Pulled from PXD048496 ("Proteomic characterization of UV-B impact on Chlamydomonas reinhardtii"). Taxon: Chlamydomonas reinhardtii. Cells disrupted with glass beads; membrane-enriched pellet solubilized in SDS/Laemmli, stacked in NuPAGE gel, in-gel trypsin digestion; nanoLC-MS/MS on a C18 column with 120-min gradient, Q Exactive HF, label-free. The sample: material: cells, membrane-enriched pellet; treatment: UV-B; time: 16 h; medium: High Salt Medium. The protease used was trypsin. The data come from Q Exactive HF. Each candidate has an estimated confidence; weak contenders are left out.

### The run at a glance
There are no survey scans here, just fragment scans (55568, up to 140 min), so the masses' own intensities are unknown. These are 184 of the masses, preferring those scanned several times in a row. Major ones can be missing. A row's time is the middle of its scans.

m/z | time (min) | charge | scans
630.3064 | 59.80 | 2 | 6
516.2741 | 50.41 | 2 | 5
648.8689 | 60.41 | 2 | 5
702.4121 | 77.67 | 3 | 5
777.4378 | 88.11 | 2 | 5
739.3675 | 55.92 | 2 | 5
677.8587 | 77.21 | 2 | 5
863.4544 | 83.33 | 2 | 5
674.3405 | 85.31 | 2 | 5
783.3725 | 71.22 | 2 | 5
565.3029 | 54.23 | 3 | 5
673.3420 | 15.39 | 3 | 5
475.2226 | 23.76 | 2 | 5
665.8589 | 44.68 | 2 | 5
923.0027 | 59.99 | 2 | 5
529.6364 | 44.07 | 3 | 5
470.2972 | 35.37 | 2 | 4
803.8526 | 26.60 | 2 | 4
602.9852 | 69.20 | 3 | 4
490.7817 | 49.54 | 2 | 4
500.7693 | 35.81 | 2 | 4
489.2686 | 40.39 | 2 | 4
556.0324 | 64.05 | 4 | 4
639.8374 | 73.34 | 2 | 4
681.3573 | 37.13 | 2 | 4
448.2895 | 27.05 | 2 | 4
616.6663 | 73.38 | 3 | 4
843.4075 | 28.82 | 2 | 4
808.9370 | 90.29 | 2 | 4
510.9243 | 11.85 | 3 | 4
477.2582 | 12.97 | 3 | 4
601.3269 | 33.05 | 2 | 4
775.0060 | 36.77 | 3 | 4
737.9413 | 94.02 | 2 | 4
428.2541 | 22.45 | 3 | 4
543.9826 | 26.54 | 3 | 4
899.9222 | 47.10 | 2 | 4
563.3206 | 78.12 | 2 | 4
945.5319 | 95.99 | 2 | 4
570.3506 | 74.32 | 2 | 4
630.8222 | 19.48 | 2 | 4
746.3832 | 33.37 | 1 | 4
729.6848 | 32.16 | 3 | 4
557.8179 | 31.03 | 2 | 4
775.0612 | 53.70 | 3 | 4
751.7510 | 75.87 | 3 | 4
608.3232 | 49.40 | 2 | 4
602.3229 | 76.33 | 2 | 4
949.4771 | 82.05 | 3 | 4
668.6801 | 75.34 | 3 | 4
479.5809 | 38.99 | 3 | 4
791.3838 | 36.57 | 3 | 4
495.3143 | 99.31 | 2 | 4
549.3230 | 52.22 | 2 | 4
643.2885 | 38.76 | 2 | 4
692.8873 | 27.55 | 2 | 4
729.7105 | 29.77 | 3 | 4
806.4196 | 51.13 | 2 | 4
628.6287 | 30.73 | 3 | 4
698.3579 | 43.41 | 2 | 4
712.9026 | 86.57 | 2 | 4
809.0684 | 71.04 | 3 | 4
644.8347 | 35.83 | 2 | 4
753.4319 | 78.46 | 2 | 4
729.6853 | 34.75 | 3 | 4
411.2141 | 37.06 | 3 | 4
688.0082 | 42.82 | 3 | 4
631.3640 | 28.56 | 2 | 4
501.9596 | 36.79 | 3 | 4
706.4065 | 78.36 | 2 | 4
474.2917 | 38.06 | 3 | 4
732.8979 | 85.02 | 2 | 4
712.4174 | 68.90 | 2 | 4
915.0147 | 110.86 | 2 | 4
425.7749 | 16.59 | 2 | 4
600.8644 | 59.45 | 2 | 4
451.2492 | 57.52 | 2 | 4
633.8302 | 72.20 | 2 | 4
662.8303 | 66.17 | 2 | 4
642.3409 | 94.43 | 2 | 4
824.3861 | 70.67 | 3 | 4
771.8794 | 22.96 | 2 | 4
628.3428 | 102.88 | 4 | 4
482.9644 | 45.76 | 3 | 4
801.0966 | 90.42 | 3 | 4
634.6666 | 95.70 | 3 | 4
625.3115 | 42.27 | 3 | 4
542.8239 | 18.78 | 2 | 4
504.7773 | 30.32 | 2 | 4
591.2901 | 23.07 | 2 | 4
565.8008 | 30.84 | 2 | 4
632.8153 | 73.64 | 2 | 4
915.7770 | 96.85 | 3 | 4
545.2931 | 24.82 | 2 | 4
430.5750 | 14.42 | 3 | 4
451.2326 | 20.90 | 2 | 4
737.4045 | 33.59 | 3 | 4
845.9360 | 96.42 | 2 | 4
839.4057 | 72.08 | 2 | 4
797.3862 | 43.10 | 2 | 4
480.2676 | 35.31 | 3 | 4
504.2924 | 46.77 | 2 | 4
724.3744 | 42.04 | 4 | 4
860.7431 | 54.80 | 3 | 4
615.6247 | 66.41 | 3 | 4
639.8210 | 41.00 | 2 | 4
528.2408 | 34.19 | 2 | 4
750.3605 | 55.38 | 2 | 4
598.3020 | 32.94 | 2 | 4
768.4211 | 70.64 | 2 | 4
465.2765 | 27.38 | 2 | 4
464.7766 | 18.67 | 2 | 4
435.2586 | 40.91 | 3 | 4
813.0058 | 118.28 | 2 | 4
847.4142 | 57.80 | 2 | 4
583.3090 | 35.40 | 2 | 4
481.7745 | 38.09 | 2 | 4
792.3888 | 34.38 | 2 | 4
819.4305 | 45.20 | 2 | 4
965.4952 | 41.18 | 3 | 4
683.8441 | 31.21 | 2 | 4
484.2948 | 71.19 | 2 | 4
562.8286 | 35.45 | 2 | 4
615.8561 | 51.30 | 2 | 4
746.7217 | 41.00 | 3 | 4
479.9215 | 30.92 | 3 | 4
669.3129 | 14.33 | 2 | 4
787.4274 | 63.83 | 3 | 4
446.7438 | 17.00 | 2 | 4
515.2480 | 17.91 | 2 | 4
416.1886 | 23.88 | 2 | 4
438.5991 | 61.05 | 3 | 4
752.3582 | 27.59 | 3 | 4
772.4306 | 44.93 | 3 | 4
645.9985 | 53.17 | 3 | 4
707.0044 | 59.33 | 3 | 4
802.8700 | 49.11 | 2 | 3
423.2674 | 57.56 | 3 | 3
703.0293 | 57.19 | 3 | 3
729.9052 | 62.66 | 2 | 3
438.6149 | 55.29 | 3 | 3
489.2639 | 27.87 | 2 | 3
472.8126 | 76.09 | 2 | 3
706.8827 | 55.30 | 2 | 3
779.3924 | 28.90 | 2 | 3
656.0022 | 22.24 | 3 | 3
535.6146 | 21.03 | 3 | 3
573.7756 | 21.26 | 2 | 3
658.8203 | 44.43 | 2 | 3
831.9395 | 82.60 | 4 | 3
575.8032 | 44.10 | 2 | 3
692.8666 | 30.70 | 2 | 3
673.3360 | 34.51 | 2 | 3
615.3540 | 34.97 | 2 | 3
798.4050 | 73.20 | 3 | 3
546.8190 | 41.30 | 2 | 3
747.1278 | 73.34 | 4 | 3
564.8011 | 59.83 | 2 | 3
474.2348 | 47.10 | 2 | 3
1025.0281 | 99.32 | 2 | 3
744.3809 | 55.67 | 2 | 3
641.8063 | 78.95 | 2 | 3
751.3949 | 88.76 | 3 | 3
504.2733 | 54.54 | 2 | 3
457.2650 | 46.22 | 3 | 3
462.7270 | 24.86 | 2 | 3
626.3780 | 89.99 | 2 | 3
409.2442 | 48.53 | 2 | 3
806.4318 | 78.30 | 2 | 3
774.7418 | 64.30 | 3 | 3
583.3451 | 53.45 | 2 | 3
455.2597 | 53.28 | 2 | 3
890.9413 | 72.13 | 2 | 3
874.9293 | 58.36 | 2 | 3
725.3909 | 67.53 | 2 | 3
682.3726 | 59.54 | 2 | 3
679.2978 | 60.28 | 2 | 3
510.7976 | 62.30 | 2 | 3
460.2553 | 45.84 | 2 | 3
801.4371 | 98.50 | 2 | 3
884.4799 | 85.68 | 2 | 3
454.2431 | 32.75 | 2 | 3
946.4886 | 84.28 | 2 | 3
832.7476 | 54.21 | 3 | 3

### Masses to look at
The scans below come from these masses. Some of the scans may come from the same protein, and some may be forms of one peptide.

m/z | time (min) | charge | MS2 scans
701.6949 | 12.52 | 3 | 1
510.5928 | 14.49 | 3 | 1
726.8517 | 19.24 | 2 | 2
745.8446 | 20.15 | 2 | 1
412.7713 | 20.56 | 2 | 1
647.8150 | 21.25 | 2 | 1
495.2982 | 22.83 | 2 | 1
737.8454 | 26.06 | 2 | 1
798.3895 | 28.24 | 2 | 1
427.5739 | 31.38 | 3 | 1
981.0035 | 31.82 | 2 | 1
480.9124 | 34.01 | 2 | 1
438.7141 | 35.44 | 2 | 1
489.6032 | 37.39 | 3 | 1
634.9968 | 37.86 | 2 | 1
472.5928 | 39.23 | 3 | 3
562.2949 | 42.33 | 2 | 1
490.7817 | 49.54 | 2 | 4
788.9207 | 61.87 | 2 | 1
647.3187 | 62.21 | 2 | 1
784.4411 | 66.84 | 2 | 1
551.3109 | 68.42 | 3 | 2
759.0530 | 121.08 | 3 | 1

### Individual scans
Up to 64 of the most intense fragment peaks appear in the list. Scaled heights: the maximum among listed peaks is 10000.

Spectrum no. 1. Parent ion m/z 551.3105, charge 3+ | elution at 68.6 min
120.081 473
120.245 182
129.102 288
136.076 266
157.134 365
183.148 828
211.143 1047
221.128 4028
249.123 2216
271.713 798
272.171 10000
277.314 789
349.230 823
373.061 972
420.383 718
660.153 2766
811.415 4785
Annotation: 120.081 immonium F, 183.148 internal-LP-CO, 211.143 internal-LP, 221.128 a2, 249.123 b2, 272.171 y2, 811.415 y7
Candidates: {"TFLPLLGVTSVHDPR": 0.60, "something unlisted": 0.40}

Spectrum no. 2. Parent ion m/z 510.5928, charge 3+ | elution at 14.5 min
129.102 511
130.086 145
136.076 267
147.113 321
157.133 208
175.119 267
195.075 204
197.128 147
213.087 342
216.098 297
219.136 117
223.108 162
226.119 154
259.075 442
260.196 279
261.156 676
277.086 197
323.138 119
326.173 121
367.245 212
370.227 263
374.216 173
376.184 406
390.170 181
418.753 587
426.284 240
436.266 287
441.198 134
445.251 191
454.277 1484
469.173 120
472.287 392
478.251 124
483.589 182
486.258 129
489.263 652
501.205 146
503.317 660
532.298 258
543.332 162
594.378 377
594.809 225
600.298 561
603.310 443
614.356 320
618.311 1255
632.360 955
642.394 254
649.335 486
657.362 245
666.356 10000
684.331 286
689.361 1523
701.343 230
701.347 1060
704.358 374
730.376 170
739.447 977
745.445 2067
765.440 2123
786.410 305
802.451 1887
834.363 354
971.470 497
Annotation: 129.102 y1-H2O, 130.086 y1-NH3, 147.113 y1, 175.119 b3-H2O++, 213.087 internal-PD, 259.075 internal-M(+15.99)E-H2O, 261.156 y2, 277.086 internal-M(+15.99)E, 367.245 b3, 376.184 y3, 390.170 internal-M(+15.99)EI, 426.284 a4, 436.266 b4-H2O, 454.277 b4, 489.263 y4, 600.298 y5-H2O, 618.311 y5, 649.335 b6-NH3, 666.356 b6, 701.347 y6-CH4SO
Candidates: {"RPLSPDVM(+15.99)EIDNK": 0.99}

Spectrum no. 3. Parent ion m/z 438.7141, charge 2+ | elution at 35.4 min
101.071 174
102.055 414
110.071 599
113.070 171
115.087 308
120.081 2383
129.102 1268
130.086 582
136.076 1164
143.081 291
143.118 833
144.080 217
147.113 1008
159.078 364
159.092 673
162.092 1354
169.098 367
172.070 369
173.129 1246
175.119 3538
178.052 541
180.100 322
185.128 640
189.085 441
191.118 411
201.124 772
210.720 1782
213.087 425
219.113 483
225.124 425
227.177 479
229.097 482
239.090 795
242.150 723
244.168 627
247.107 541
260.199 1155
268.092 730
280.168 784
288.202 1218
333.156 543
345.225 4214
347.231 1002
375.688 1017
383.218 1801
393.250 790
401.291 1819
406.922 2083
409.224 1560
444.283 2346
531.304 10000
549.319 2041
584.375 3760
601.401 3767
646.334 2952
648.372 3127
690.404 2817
Annotation: 102.055 a1, 159.092 immonium W, 175.119 y1, 213.087 b2-H2O, 288.202 y2, 345.225 y3, 531.304 y4, 646.334 y5
Candidates: {"(+42.01)-STDWGLR": 0.99}

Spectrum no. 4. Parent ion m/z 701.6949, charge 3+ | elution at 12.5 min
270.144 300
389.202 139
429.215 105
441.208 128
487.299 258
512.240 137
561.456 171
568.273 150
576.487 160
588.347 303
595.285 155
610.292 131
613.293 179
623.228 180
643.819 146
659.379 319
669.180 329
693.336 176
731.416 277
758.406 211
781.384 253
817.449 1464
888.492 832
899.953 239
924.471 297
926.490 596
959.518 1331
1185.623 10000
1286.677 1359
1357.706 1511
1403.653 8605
Annotation: 270.144 b3-H2O, 389.202 b4, 487.299 y4, 588.347 y5, 659.379 y6, 817.449 y8, 888.492 y9, 899.953 y20-NH3++, 959.518 y10, 1185.623 y12, 1286.677 y13, 1357.706 y14
Candidates: {"STVTGSAAAATPEAASAATPSKR": 0.90}

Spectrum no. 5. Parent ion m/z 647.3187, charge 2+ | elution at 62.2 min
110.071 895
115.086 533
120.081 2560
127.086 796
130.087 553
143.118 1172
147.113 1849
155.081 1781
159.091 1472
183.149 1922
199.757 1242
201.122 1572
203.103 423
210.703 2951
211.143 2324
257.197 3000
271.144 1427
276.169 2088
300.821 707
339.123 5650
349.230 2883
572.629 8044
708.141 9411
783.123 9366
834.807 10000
Annotation: none
Candidates: unassigned

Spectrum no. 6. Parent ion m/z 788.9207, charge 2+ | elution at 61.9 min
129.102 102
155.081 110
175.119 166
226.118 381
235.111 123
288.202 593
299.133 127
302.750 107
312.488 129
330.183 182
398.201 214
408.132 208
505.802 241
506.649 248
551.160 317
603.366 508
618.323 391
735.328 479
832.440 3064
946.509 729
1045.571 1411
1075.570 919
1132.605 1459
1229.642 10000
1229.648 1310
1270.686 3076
Annotation: 175.119 y1, 235.111 b2, 288.202 y2, 299.133 internal-PGSG, 330.183 b3-H2O, 398.201 internal-PGSGV, 618.323 y5, 832.440 y7, 1075.570 y10, 1132.605 y11, 1229.648 y12
Candidates: {"FSLPGSGVTLSQDLR": 0.99}

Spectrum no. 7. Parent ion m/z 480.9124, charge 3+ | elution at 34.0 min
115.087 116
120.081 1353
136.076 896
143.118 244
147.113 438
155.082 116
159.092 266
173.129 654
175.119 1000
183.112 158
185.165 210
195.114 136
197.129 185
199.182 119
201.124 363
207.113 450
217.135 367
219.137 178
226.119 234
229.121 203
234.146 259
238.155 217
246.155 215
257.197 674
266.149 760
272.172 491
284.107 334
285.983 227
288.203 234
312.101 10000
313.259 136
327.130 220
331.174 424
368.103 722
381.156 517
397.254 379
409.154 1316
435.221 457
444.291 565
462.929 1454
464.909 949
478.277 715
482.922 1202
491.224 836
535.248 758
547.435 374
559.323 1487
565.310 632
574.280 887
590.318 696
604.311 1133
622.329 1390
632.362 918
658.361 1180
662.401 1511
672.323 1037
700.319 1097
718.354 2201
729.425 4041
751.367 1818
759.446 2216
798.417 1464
Annotation: none
Candidates: none found

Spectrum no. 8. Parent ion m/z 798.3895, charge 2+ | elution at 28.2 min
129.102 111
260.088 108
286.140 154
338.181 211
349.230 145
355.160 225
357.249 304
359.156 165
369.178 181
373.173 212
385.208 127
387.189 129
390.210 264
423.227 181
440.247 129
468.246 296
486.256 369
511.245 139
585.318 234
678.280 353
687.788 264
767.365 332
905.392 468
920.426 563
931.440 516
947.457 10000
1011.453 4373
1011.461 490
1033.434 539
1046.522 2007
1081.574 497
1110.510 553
Annotation: 286.140 b3, 369.178 b4-H2O, 373.173 internal-GDTV, 387.189 b4, 390.210 y3, 468.246 b5-H2O, 486.256 b5, 585.318 b6, 767.365 y6, 947.457 y8-CH4SO, 1011.453 y8, 1046.522 y9-CH4SO, 1110.510 y9
Candidates: {"LGDTVVPM(+15.99)YVDQSR": 0.90}

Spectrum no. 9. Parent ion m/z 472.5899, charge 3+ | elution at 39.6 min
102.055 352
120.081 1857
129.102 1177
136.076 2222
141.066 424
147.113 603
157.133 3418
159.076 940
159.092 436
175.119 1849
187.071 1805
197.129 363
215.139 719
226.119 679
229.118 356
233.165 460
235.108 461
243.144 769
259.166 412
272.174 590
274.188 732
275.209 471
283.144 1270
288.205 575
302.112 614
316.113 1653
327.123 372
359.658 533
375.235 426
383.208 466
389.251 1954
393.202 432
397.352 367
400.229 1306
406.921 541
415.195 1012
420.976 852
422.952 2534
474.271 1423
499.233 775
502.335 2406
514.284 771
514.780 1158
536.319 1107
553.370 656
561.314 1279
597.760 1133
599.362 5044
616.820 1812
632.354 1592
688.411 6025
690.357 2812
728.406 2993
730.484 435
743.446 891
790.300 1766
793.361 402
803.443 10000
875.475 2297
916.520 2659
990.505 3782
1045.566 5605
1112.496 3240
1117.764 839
Annotation: 102.055 immonium E, 129.102 y1-H2O, 147.113 y1, 157.133 a2, 159.092 immonium W, 275.209 y2, 316.113 internal-GEE, 389.251 y3, 415.195 internal-LDW, 502.335 y4, 514.284 y8-H2O++, 514.780 y8-NH3++, 688.411 y5, 803.443 y6, 916.520 y7, 1045.566 y8
Candidates: {"AIGEELDWINKK": 0.99}

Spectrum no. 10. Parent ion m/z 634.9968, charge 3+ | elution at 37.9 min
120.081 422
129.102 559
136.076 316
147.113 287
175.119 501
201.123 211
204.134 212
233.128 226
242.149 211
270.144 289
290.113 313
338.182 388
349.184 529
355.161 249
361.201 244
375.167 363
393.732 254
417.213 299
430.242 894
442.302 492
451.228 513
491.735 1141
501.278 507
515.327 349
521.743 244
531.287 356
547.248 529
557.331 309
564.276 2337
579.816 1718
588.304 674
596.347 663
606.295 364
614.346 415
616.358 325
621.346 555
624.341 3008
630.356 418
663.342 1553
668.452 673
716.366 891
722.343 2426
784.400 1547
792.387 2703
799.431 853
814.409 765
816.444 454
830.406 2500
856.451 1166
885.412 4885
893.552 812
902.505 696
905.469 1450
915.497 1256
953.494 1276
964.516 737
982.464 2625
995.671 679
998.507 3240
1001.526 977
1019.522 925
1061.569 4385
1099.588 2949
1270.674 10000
Annotation: 136.076 immonium Y, 175.119 y1, 338.182 y2, 355.161 internal-EGPA, 361.201 b7++, 375.167 internal-PYN, 547.248 y4-NH3, 564.276 y4, 596.347 a6, 624.341 b6, 663.342 y5, 792.387 y6, 905.469 y7, 998.507 b9, 1019.522 y8
Candidates: {"IREGPAPYNLEVPEYR": 0.99}

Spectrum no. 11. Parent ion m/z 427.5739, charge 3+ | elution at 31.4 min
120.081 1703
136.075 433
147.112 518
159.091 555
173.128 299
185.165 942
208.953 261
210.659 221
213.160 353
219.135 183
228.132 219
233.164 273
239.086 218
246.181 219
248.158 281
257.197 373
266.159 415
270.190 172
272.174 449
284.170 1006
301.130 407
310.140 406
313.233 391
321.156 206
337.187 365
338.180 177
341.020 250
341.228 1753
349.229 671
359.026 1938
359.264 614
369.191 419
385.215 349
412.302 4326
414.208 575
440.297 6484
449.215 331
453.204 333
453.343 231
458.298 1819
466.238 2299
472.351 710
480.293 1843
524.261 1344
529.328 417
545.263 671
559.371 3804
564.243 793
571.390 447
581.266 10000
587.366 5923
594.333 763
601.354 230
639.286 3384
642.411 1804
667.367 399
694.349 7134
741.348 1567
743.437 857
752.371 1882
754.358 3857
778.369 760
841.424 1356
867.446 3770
Annotation: 120.081 immonium F, 136.075 immonium Y, 270.190 b2, 310.140 y2, 313.233 a3, 341.228 b3, 385.215 internal-IDR, 412.302 a4, 440.297 b4, 449.215 y3-NH3, 466.238 y3, 559.371 a5, 564.243 y4-NH3, 581.266 y4, 587.366 b5, 694.349 y5, 841.424 y6
Candidates: {"RLAVFIDRYQ": 0.99}
Apparently also in the isolation window: INWLC(+57.02)NPVHK (3+, m/z 427.56): 147.112 y1, 228.132 b2, 284.170 y2, 480.293 y4, 594.333 y5, 754.358 y6, 867.446 y7

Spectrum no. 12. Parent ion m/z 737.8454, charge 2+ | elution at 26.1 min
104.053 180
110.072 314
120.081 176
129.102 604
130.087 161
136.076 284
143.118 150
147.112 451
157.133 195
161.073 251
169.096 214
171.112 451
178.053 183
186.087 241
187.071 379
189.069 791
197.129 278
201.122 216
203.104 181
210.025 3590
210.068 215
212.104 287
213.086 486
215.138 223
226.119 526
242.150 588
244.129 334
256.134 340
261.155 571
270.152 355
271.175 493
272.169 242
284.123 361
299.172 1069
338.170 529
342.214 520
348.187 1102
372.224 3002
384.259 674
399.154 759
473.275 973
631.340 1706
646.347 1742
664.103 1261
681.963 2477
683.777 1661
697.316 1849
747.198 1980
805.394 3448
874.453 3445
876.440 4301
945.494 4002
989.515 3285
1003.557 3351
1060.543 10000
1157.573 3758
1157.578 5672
Annotation: 104.053 immonium M, 129.102 y1-H2O, 130.087 y1-NH3, 147.112 y1, 161.073 a2, 189.069 b2, 244.129 y2-NH3, 261.155 y2, 284.123 internal-GEP, 348.187 y3, 646.347 y6, 874.453 y8, 945.494 y9, 1157.578 y11
Candidates: {"MGEPDADLNALSNK": 0.99}
Apparently also in the isolation window: LGAGLALASSSATPGAK (2+, m/z 736.41): 171.112 b2, 242.150 b3, 299.172 b4, 372.224 y4, 631.340 y7, 876.440 y10

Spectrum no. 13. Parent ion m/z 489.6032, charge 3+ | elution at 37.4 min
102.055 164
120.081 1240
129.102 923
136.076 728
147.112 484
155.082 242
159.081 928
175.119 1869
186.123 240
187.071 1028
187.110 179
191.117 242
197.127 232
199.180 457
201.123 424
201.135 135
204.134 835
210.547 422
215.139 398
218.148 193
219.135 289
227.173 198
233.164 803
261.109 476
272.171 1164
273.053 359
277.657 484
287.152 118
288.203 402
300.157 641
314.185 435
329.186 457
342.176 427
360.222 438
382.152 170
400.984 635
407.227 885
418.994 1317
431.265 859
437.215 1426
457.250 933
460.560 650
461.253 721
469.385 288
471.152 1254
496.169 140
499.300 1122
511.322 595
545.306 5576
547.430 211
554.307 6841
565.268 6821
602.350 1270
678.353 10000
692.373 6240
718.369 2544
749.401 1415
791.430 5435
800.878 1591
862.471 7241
Annotation: 175.119 y1, 272.171 y2, 277.657 y5++, 457.250 y4, 554.307 y5
Candidates: {"AAQLDSITIPQGPR": 0.90}

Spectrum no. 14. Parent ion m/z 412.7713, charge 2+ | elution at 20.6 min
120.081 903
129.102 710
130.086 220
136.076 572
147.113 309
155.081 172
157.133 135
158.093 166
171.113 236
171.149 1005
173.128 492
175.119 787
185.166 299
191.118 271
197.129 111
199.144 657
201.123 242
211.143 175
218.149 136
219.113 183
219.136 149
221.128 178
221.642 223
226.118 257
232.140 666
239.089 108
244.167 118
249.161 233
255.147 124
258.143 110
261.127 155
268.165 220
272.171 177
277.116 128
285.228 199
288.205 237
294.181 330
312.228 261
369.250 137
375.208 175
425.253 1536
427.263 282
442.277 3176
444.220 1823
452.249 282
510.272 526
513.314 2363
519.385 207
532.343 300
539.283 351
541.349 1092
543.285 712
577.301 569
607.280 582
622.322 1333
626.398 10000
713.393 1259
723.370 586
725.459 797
Annotation: 155.081 internal-PG, 158.093 y1-NH3, 171.113 internal-GI, 171.149 a2, 175.119 y1, 199.144 b2, 221.642 y4++, 226.118 internal-APG, 268.165 internal-PGI, 288.205 y2, 312.228 b3, 425.253 y4-NH3, 442.277 y4, 513.314 y5, 626.398 y6
Candidates: {"VVLAPGIR": 0.99}

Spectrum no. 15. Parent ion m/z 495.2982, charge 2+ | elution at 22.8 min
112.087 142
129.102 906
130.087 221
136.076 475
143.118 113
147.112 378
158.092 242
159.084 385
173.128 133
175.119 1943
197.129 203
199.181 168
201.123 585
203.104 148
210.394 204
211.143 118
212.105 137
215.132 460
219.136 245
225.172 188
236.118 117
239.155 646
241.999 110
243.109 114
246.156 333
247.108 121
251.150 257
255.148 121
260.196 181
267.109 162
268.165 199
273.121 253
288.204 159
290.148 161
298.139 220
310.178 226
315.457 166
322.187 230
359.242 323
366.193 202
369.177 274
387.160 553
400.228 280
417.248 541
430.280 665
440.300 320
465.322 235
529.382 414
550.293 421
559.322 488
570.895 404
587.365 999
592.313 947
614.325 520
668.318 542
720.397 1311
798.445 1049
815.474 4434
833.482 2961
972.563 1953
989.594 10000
Compared with scan 11, the neutral mass is about 291.12 Da lighter. The peaks in common include scan 11's b4 and b5. Moved by the same mass: scan 11's y3 to 175.119 (y1 here), y4 to 290.148 (y2 here), y6 to 550.293 (y4 here).
Annotation: 112.087 immonium R-NH3, 158.092 y1-NH3, 175.119 y1, 273.121 y2-NH3, 290.148 y2, 417.248 y7++, 440.300 b4, 550.293 y4, 587.365 b5, 720.397 y6, 798.445 b7-NH3, 815.474 b7, 833.482 y7
Candidates: {"RLAVFIDR": 0.99}

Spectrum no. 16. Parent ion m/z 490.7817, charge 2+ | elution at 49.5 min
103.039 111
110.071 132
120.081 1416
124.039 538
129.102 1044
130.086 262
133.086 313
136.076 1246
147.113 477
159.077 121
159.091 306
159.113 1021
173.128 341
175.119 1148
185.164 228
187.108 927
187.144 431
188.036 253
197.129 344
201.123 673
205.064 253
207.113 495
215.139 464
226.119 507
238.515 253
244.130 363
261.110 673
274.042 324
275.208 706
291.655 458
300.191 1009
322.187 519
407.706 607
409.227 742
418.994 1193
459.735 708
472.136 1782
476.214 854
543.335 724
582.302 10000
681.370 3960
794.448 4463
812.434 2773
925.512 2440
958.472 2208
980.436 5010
Annotation: 120.081 immonium F, 136.076 immonium Y, 159.113 a2, 175.119 y1, 187.108 b2, 197.129 internal-VP, 291.655 y4++, 300.191 b3, 322.187 y2, 582.302 y4, 681.370 y5, 794.448 y6
Candidates: {"SVLVPYFR": 0.99}

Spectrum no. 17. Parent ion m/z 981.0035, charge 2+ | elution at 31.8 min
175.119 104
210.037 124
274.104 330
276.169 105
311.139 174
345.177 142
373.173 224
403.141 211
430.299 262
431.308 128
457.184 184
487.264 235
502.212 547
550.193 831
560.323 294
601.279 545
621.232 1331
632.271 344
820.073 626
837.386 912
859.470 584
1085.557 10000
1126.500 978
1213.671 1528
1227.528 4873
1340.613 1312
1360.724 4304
Annotation: 175.119 y1, 274.104 b3, 276.169 internal-FK, 345.177 a4, 373.173 b4, 487.264 y4, 502.212 b5, 601.279 b6, 859.470 y8, 1085.557 y10, 1213.671 y11, 1360.724 y12
Candidates: {"SDAVEVFKPETGLTPTNR": 0.99}

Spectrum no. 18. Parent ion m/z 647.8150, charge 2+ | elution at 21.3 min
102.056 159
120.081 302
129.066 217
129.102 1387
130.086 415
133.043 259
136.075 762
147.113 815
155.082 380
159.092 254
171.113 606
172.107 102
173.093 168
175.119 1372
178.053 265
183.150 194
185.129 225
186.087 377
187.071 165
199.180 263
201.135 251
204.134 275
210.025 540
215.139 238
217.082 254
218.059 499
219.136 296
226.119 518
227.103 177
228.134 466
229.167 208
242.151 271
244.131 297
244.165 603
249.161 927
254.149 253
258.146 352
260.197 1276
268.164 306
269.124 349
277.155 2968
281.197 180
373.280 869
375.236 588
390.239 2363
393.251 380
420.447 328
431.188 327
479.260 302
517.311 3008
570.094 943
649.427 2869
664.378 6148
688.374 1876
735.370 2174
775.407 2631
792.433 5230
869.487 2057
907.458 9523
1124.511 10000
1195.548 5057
Annotation: 120.081 immonium F, 129.066 internal-AG, 133.043 immonium C(cam), 171.113 b2, 175.119 y1, 218.059 internal-GC(+57.02), 228.134 b3, 375.236 y3, 517.311 y5, 664.378 y6, 775.407 y7-NH3, 792.433 y7, 907.458 y8, 1124.511 y10, 1195.548 y11
Candidates: {"VAGC(+57.02)DQFAASIR": 0.99}

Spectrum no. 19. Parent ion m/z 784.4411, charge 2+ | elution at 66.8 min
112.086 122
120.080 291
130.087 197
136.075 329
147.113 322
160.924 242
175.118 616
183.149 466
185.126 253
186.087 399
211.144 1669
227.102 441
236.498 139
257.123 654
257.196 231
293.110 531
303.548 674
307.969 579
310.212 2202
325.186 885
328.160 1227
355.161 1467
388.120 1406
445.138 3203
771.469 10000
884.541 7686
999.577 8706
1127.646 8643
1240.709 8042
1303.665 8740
Annotation: 112.086 immonium R-NH3, 175.118 y1, 183.149 internal-LP-CO, 185.126 internal-AL, 186.087 b3, 211.144 internal-LP, 257.123 b4, 328.160 b5, 771.469 y7, 999.577 y9, 1127.646 y10, 1240.709 y11
Candidates: {"GGAAALQDLPSLVVTR": 0.99}

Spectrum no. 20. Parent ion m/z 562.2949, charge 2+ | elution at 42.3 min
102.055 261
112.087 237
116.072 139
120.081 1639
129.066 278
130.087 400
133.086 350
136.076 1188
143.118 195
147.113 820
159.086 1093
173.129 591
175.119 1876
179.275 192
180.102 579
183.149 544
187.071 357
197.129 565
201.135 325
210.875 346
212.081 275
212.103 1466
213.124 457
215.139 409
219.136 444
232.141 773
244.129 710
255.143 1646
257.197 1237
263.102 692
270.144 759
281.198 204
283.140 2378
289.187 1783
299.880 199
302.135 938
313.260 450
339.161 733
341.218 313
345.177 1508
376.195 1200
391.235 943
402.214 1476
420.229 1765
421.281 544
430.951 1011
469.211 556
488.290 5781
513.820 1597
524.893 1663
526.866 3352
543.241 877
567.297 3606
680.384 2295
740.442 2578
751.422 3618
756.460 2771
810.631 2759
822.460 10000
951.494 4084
Annotation: 102.055 immonium E, 120.081 immonium F, 130.087 y1-NH3, 147.113 y1, 302.135 b3, 420.229 y3, 567.297 y4, 680.384 y5, 751.422 y6, 822.460 y7, 951.494 y8
Candidates: {"TAEAALFC(+57.02)IK": 0.99}

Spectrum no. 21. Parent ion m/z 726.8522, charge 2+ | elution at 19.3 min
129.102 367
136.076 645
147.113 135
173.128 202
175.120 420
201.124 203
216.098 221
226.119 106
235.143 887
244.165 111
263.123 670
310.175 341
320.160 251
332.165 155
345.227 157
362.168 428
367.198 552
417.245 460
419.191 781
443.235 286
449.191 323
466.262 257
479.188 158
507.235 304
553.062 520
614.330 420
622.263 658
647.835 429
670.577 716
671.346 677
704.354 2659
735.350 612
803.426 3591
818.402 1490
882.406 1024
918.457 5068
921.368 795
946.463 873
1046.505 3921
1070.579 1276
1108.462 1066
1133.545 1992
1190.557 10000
Annotation: 136.076 immonium Y, 175.120 y1, 216.098 internal-SGA, 235.143 a2, 320.160 b3, 417.245 y3, 704.354 y6, 803.426 y7, 918.457 y8, 1046.505 y10, 1133.545 y11, 1190.557 y12
Candidates: {"VYGSGADVSAEIER": 0.99}

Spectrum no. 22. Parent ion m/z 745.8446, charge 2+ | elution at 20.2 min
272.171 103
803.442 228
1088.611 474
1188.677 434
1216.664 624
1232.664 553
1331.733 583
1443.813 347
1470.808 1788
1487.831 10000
Annotation: none
Candidates: {"M(+15.99)GEPDADLNALSNK": 0.60, "something unlisted": 0.40}

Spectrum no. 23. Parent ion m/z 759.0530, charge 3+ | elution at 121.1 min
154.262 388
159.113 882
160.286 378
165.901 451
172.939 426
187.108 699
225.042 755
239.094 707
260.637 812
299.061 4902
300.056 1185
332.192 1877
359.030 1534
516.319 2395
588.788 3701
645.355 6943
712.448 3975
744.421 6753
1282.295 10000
Annotation: 159.113 a2, 187.108 b2, 332.192 y3, 645.355 y6, 744.421 y7
Candidates: {"SVGSDEIWTTAEAALVEALNAK": 0.60, "something unlisted": 0.40}

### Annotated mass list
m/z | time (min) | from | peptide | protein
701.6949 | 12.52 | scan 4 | STVTGSAAAATPEAASAATPSKR | BP28 C-terminal domain-containing protein (A0A2K3D6D3)
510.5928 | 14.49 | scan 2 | RPLSPDVM(+15.99)EIDNK | Uncharacterized protein (A8HPU2)
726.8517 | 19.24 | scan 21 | VYGSGADVSAEIER | protein-serine/threonine phosphatase (A0A2K3DU16)
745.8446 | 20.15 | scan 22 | M(+15.99)GEPDADLNALSNK (uncertain) | ABC transporter domain-containing protein (A8JCJ9), if the peptide is right
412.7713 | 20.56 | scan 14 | VVLAPGIR | ABC transporter domain-containing protein (A8JCJ9)
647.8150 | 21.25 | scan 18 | VAGC(+57.02)DQFAASIR | BP28 C-terminal domain-containing protein (A0A2K3D6D3)
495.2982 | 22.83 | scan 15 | RLAVFIDR | GBP1
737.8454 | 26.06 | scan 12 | MGEPDADLNALSNK | ABC transporter domain-containing protein (A8JCJ9)
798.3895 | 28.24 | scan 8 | LGDTVVPM(+15.99)YVDQSR | ABC transporter domain-containing protein (A8JCJ9)
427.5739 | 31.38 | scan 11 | RLAVFIDRYQ | GBP1
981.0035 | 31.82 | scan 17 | SDAVEVFKPETGLTPTNR | risp
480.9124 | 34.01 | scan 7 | unlabelled | -
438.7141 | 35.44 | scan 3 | (+42.01)-STDWGLR | HNH nuclease domain-containing protein (A8J1M7)
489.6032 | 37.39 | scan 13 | AAQLDSITIPQGPR | ABC transporter domain-containing protein (A8JCJ9)
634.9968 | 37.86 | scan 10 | IREGPAPYNLEVPEYR | risp
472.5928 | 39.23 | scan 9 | AIGEELDWINKK | ABC transporter domain-containing protein (A8JCJ9)
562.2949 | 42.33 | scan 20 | TAEAALFC(+57.02)IK | Importin N-terminal domain-containing protein (A0A2K3E212)
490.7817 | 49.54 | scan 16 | SVLVPYFR | BP28 C-terminal domain-containing protein (A0A2K3D6D3)
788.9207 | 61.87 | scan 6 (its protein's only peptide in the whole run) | FSLPGSGVTLSQDLR | RSP9 (rests on one peptide)
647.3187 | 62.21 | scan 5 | unlabelled | -
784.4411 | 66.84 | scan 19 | GGAAALQDLPSLVVTR | BP28 C-terminal domain-containing protein (A0A2K3D6D3)
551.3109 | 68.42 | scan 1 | TFLPLLGVTSVHDPR (uncertain) | HNH nuclease domain-containing protein (A8J1M7), if the peptide is right
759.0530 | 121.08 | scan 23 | SVGSDEIWTTAEAALVEALNAK (uncertain) | threonine--tRNA ligase (A0A2K3D985), if the peptide is right

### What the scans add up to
- Scans 4, 16, 18 and 19: 4 peptides of BP28 C-terminal domain-containing protein (CHLRE_12g548000v5, A0A2K3D6D3). These scans cover residues 1000-1015, 1139-1161, 2104-2115 and 2275-2282 of its 2536 residues.
- Scans 8, 9, 12, 13 and 14: 5 peptides of ABC transporter domain-containing protein (CHLRE_07g335400v5, A8JCJ9). These scans cover residues 154-161, 202-215, 359-370, 398-411 and 475-488 of its 647 residues. Scan 22 may belong here too.
- Scans 10 and 17: 2 peptides of Cytochrome b-c1 complex subunit Rieske, mitochondrial (risp, Q8HEB4). These scans cover residues 56-73 and 237-252 of its 262 residues.
- Scans 11 and 15: 2 peptides of Gbp1p (GBP1, Q39568). These scans cover residues 212-221 of its 221 residues.